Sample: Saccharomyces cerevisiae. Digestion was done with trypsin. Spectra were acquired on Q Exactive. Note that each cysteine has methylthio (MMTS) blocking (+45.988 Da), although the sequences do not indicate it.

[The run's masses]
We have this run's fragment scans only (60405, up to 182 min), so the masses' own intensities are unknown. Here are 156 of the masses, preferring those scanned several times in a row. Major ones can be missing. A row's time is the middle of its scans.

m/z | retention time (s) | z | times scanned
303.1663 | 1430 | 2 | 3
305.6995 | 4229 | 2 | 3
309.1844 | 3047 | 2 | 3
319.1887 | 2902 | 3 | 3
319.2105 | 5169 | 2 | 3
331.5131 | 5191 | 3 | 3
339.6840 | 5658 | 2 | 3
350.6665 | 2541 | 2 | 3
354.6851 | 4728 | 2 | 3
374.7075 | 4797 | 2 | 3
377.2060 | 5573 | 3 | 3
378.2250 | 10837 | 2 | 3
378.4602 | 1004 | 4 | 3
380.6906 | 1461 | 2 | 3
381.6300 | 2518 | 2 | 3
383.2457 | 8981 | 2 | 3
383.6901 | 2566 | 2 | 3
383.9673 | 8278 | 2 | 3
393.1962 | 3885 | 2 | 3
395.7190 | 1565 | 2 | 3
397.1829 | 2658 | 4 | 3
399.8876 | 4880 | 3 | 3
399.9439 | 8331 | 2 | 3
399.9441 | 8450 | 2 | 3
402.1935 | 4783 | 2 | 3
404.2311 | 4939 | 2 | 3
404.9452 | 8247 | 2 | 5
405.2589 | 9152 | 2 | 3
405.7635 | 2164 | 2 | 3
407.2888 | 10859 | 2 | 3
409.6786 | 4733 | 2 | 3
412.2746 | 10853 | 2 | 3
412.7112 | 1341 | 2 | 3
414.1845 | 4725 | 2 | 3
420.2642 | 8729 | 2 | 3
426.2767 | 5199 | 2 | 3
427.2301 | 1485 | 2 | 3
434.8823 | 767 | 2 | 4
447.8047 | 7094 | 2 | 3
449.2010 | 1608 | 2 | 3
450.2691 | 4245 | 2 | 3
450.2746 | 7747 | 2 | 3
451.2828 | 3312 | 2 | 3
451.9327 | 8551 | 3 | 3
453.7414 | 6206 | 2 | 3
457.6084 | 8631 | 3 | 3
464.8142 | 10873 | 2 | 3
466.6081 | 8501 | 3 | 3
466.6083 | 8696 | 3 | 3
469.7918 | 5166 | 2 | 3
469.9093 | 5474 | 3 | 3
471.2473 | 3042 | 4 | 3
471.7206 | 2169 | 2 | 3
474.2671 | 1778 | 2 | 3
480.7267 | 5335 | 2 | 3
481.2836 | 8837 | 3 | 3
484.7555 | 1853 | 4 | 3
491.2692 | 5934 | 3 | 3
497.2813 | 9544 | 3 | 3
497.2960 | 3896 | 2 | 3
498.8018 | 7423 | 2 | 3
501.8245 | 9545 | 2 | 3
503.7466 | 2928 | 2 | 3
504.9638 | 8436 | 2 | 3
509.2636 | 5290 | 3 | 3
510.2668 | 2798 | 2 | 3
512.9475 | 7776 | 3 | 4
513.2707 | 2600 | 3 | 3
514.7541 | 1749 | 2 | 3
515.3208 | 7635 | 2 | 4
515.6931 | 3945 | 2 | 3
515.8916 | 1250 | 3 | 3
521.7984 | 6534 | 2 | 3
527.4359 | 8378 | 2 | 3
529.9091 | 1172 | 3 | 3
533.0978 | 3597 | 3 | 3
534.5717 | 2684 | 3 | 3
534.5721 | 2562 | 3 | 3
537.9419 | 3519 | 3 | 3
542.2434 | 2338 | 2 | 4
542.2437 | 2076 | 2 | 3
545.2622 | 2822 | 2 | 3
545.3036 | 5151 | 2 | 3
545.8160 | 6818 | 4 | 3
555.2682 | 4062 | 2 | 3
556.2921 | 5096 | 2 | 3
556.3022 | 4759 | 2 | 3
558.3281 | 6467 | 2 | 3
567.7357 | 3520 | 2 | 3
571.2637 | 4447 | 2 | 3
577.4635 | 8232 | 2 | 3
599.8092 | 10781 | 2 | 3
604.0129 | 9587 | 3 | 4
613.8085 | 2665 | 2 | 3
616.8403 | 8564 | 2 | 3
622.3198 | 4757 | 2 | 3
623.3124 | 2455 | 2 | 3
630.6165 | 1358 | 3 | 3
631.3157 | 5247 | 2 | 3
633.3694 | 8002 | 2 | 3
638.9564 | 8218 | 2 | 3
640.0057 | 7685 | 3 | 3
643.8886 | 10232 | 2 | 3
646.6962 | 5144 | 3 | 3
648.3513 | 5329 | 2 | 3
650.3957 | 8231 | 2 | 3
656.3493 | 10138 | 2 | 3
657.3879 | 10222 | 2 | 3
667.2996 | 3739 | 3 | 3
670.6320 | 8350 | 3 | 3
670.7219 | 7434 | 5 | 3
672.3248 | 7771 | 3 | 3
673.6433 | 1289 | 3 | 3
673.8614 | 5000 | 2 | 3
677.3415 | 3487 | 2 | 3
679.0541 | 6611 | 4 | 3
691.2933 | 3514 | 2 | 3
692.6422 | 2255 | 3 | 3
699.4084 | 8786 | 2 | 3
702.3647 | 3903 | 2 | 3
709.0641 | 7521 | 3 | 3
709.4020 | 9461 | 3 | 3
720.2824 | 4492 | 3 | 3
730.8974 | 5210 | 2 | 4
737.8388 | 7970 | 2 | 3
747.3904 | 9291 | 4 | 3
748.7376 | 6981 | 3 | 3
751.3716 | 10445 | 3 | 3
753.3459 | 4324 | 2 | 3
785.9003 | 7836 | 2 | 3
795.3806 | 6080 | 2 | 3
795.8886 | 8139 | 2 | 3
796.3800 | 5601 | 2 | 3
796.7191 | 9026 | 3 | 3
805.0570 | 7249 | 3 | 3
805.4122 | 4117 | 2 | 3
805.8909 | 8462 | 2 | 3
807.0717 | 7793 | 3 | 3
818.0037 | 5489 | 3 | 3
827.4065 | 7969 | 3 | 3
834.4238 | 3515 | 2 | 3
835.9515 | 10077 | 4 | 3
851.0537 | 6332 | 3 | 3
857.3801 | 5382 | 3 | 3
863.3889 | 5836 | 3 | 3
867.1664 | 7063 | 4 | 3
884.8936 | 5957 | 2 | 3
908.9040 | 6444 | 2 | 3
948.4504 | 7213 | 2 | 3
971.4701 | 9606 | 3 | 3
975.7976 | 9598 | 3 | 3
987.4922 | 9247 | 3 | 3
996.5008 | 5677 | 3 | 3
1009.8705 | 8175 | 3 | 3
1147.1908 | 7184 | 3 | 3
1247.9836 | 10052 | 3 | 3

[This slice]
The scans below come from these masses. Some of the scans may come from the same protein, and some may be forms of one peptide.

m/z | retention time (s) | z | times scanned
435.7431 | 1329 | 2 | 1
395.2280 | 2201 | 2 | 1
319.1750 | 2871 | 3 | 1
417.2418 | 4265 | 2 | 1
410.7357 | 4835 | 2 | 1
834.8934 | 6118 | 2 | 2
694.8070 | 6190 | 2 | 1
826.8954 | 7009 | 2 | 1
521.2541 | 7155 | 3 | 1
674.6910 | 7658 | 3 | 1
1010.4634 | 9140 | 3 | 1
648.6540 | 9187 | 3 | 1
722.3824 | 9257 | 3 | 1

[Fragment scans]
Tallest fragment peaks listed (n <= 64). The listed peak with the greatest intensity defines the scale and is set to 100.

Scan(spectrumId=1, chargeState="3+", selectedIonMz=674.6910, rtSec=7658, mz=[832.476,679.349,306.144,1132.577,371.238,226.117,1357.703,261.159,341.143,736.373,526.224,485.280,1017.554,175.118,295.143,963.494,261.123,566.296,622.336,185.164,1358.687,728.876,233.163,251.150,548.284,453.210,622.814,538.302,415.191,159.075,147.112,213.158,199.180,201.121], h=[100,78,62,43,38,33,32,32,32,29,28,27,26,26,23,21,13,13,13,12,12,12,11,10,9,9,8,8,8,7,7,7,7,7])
Ions assigned:
m/z 832.476: y7
m/z 679.349: y12^2
m/z 306.144: b3
m/z 1132.577: y10
m/z 371.238: y3
m/z 226.117: internal-PQ
m/z 1357.703: y12
m/z 261.159: internal-FL
m/z 341.143: internal-PQN[Deamidated]
m/z 526.224: internal-PQN[Deamidated]GQ
m/z 485.280: y4
m/z 1017.554: y9
m/z 175.118: y1
m/z 295.143: internal-FF
m/z 566.296: b5
m/z 622.336: y5
m/z 185.164: internal-LV-CO
m/z 728.876: y13^2
m/z 233.163: internal-FL-CO
m/z 251.150: internal-LH
m/z 548.284: b5-H2O
m/z 453.210: b4
m/z 538.302: a5
m/z 159.075: b2
m/z 213.158: internal-LV
Candidate sequences:
* TGFFLVPQN[Deamidated]GQPLHNPVR (0.98)

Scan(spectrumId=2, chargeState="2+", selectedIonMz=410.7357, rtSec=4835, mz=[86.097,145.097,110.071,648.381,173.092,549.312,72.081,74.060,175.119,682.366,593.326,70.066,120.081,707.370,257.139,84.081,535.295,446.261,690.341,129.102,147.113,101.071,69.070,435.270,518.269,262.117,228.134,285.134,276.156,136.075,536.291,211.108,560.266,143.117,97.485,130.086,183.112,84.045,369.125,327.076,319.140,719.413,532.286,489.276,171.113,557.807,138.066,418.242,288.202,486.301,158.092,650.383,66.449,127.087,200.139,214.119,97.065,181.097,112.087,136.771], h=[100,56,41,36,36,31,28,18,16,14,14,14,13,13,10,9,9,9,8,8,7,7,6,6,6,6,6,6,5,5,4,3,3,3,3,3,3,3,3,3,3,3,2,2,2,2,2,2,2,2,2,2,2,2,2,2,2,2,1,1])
Ions assigned:
m/z 86.097: L/I immonium
m/z 145.097: a2
m/z 648.381: y5
m/z 173.092: b2
m/z 549.312: y4
m/z 72.081: V immonium
m/z 74.060: a1
m/z 175.119: y1
m/z 120.081: F immonium
m/z 435.270: y3
m/z 262.117: internal-NF
m/z 143.117: internal-AV-CO
m/z 719.413: y6
m/z 532.286: y4-NH3
m/z 171.113: internal-AV
m/z 418.242: y3-NH3
m/z 288.202: y2
m/z 158.092: y1-NH3
m/z 214.119: internal-VN
m/z 112.087: R-NH3 immonium
Candidate sequences:
* TAVNFLR (0.99)

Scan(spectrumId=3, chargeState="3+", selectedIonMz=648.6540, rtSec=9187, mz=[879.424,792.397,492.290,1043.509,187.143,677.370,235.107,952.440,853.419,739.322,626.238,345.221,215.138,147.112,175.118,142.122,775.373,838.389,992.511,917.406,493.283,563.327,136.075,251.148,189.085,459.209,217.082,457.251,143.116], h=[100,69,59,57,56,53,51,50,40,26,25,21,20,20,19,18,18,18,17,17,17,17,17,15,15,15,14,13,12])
Ions assigned:
m/z 879.424: y8
m/z 792.397: y7
m/z 492.290: y4
m/z 677.370: y6
m/z 952.440: b8
m/z 739.322: b6
m/z 626.238: b5
m/z 345.221: y3
m/z 175.118: y1
m/z 775.373: y7-NH3
m/z 838.389: b7
m/z 992.511: y9
m/z 563.327: y5
m/z 251.148: internal-HL
Candidate sequences:
* CPHLEIVNLSDNAFGLR (0.99)

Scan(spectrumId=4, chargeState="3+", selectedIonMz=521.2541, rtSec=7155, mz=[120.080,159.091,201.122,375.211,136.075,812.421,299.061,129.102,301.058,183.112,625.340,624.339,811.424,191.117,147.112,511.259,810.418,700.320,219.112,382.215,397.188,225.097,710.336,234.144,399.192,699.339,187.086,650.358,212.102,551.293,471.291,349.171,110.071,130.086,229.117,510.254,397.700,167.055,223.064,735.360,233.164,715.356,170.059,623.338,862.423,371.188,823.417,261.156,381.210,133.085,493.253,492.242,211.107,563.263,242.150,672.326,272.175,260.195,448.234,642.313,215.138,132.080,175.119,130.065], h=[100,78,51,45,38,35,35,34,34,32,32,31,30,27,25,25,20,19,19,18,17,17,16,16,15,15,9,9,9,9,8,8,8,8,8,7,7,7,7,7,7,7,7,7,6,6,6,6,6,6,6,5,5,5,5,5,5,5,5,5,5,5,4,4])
Ions assigned: no assignments
Candidate sequences: none found

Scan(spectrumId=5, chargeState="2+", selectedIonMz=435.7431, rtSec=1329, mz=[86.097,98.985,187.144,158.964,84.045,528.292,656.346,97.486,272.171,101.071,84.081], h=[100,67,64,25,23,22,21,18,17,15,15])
Ions assigned:
m/z 86.097: L/I immonium
m/z 187.144: a2
m/z 84.045: Q-NH3 immonium
m/z 528.292: y4
m/z 656.346: y5
m/z 272.171: y2
m/z 101.071: Q immonium
Candidate sequences:
* ITQQQPR (0.99)

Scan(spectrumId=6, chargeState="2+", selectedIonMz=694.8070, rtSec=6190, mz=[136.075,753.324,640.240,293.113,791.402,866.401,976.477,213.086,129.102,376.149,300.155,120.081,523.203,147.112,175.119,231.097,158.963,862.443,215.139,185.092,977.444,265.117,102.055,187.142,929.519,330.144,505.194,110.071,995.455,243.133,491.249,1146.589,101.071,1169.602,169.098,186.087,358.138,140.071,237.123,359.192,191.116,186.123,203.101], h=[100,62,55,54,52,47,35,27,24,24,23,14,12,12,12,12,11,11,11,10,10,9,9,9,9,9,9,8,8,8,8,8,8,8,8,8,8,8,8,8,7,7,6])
Ions assigned:
m/z 136.075: Y immonium
m/z 753.324: y6
m/z 640.240: y5
m/z 293.113: internal-YE
m/z 866.401: y7
m/z 213.086: b2-H2O
m/z 129.102: y1-H2O
m/z 376.149: b3-H2O
m/z 523.203: b4
m/z 147.112: y1
m/z 231.097: b2
m/z 977.444: y8-H2O
m/z 265.117: internal-TY
m/z 102.055: a1
m/z 505.194: b4-H2O
m/z 995.455: y8
m/z 491.249: y4
m/z 101.071: Q immonium
m/z 237.123: internal-TY-CO
m/z 359.192: y3-NH3
m/z 203.101: a2
Candidate sequences:
* ETYEIICDQTK (0.99)
Likely co-fragmented peptide: LEGLNAPENYIR, 2+, precursor 694.86. Ions: y1 175.119, b2 243.133, b3 300.155, y6 791.402, y7 862.443, y8 976.477, y10 1146.589

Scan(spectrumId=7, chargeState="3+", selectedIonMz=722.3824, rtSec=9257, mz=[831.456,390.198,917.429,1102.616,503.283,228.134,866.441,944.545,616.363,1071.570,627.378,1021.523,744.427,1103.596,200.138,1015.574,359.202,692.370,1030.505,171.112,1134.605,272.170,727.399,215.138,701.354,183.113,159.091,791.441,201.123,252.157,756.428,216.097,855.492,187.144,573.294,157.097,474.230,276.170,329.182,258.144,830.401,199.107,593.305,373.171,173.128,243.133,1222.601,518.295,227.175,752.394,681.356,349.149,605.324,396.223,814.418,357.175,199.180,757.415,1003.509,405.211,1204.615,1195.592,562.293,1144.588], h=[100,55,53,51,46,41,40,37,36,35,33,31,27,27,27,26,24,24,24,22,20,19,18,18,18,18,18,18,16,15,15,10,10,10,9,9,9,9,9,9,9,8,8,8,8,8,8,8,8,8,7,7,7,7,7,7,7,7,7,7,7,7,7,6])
Ions assigned:
m/z 917.429: y8
m/z 1021.523: b9
m/z 359.202: y3
m/z 692.370: b6
m/z 1030.505: y9
m/z 1134.605: b10
m/z 272.170: y2
m/z 701.354: y6
m/z 791.441: b7
m/z 573.294: y5
m/z 474.230: y4
m/z 830.401: y7
m/z 593.305: b5
m/z 396.223: b7^2
m/z 357.175: internal-EQV
m/z 1003.509: b9-H2O
Candidate sequences:
* HILNDVVTELISEQVDSPR picked at isotope +1 (0.99)

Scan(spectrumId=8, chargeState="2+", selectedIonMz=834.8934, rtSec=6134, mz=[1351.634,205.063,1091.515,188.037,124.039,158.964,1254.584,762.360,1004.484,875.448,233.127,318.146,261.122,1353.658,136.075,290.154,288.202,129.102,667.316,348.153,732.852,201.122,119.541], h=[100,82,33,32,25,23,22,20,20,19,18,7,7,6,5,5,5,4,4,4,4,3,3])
Ions assigned:
m/z 1351.634: y11
m/z 205.063: b2
m/z 1091.515: y9
m/z 1254.584: y10
m/z 762.360: y6
m/z 1004.484: y8
m/z 875.448: y7
m/z 233.127: internal-PY-CO
m/z 318.146: b3
m/z 261.122: internal-PY
m/z 136.075: Y immonium
m/z 290.154: a3
m/z 288.202: y2
m/z 667.316: y11-H2O^2
m/z 348.153: internal-PYS
m/z 732.852: y12^2
m/z 201.122: internal-IS
Candidate sequences:
* GM[Oxidation]IPYSEISEEEIR (0.99)

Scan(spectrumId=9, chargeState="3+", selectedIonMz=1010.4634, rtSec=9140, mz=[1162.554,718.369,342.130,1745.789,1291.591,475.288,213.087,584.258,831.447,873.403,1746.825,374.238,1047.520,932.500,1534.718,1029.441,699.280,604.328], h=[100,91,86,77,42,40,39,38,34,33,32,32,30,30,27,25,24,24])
Ions assigned:
m/z 1162.554: y10
m/z 718.369: y6
m/z 342.130: internal-PDE
m/z 1745.789: y15
m/z 1291.591: y11
m/z 475.288: y4
m/z 213.087: internal-PD
m/z 831.447: y7
m/z 873.403: y15^2
m/z 374.238: y3
m/z 1047.520: y9
m/z 932.500: y8
m/z 699.280: internal-PDELED
m/z 604.328: y5
Candidate sequences:
* SANEDGTFSVLYPDELEDDTLNETNLK (0.90)

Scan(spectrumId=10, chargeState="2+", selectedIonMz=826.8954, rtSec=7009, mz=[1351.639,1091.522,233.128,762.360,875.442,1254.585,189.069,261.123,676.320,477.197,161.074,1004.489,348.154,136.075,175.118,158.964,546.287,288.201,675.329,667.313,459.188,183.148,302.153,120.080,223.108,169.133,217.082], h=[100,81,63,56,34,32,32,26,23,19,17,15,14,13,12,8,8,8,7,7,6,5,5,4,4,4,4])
Relative to scan 8, this peptide measures about 16.00 Da lighter. Shared peaks include scan 8's y2, y6, y7, y8, y9, y10 and y11. Moved by the same mass: that scan's b2 to 189.069, b3 to 302.153.
Ions assigned:
m/z 1351.639: y11
m/z 1091.522: y9
m/z 233.128: internal-PY-CO
m/z 762.360: y6
m/z 875.442: y7
m/z 1254.585: y10
m/z 189.069: b2
m/z 261.123: internal-PY
m/z 676.320: y11^2
m/z 477.197: internal-PYSE
m/z 161.074: a2
m/z 1004.489: y8
m/z 348.154: internal-PYS
m/z 136.075: Y immonium
m/z 175.118: y1
m/z 546.287: y4
m/z 288.201: y2
m/z 675.329: y5
m/z 667.313: y11-H2O^2
m/z 302.153: b3
m/z 217.082: internal-SE
Candidate sequences:
* GMIPYSEISEEEIR (0.99)

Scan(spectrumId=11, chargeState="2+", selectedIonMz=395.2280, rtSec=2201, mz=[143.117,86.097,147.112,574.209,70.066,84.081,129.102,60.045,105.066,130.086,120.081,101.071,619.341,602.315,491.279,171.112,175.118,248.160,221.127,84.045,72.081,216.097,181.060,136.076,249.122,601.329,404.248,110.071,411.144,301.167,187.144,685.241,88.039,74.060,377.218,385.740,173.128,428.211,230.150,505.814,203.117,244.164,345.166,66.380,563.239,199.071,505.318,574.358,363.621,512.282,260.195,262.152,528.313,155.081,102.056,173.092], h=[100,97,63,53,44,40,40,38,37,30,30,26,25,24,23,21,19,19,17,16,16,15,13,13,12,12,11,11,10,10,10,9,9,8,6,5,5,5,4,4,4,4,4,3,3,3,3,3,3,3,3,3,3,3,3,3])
Ions assigned:
m/z 143.117: a2
m/z 86.097: L/I immonium
m/z 147.112: y1
m/z 84.081: K-NH3 immonium
m/z 129.102: y1-H2O
m/z 60.045: S immonium
m/z 130.086: y1-NH3
m/z 101.071: Q immonium
m/z 619.341: y6
m/z 602.315: y6-NH3
m/z 491.279: y5
m/z 171.112: b2
m/z 84.045: Q-NH3 immonium
m/z 216.097: internal-QS
m/z 601.329: y6-H2O
m/z 404.248: y4
m/z 301.167: y6-H2O^2
m/z 260.195: y2
Candidate sequences:
* GLQSSGIK (0.98)

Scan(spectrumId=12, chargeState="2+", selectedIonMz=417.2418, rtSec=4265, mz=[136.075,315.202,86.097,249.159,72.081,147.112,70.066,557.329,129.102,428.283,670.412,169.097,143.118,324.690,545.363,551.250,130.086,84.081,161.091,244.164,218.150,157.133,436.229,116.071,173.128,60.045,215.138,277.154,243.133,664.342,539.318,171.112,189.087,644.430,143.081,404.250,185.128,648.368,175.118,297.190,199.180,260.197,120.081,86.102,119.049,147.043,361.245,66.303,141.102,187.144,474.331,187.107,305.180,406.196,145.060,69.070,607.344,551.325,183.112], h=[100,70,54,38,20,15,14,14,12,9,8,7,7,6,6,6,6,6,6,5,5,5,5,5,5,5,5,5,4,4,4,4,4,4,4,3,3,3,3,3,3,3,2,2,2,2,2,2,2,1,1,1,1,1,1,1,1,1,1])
Ions assigned:
m/z 136.075: Y immonium
m/z 315.202: y3
m/z 86.097: L/I immonium
m/z 249.159: a2
m/z 147.112: y1
m/z 70.066: P immonium
m/z 557.329: y5
m/z 129.102: y1-H2O
m/z 428.283: y4
m/z 670.412: y6
m/z 169.097: internal-PA
m/z 130.086: y1-NH3
m/z 84.081: K-NH3 immonium
m/z 218.150: y2
m/z 215.138: internal-LE-CO
m/z 277.154: b2
m/z 243.133: internal-LE
m/z 539.318: y5-H2O
m/z 297.190: y3-H2O
m/z 141.102: internal-PA-CO
m/z 406.196: b3
Candidate sequences:
* YLEIPAK (0.99)

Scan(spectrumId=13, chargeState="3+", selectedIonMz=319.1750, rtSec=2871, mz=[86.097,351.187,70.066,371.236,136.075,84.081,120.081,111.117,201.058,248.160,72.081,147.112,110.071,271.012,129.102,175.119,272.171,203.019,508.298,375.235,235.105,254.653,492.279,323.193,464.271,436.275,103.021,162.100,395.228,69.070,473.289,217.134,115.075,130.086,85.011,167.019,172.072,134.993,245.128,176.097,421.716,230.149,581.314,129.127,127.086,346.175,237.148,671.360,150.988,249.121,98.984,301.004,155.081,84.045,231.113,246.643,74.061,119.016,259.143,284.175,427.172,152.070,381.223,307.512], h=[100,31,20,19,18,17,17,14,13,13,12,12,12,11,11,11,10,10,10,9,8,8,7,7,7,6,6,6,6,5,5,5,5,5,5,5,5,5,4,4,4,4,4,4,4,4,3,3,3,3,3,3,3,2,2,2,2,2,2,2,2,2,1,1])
Ions assigned:
m/z 86.097: L/I immonium
m/z 70.066: P immonium
m/z 371.236: y3
m/z 136.075: Y immonium
m/z 72.081: V immonium
m/z 110.071: H immonium
m/z 175.119: y1
m/z 272.171: y2
m/z 508.298: y4
m/z 254.653: y4^2
m/z 172.072: internal-GN
m/z 421.716: y7^2
m/z 671.360: y5
Candidate sequences:
* IGNYHVPR (0.99)
Likely co-fragmented peptide: RGHLPFTK, 3+, precursor 319.19. Ions: y1 147.112, y2 248.160, b3 351.187, y3 395.228, b4 464.271, y4 492.279

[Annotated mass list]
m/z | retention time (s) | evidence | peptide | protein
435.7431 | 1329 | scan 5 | ITQQQPR | KIN4
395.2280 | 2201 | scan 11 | GLQSSGIK | LDH1
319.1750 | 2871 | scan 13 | IGNYHVPR | KIN4
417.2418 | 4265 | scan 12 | YLEIPAK | NRT1
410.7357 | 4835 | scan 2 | TAVNFLR | NRT1
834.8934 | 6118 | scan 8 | GM[Oxidation]IPYSEISEEEIR | NRT1
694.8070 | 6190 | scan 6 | ETYEIICDQTK | RRP43
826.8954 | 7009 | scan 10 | GMIPYSEISEEEIR | NRT1
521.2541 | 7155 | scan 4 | unlabelled | -
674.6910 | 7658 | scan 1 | TGFFLVPQN[Deamidated]GQPLHNPVR | SAN1
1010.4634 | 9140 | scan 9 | SANEDGTFSVLYPDELEDDTLNETNLK | RRP43
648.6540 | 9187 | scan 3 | CPHLEIVNLSDNAFGLR | RNA1
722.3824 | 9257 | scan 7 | HILNDVVTELISEQVDSPR picked at isotope +1 | TTI1

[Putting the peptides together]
- Scans 2, 8, 10 and 12: 3 peptides of Nicotinamide riboside transporter 1 (NRT1, Q08485). These scans cover residues 13-19, 22-28 and 528-541 of its 598 residues.
- Scans 5 and 13: 2 peptides of Serine/threonine-protein kinase KIN4 (KIN4, Q01919). These scans cover residues 494-501 and 714-720 of its 800 residues.
- Scans 6 and 9: 2 peptides of Exosome complex component RRP43 (RRP43, P25359). These scans cover residues 178-204 and 270-280 of its 394 residues.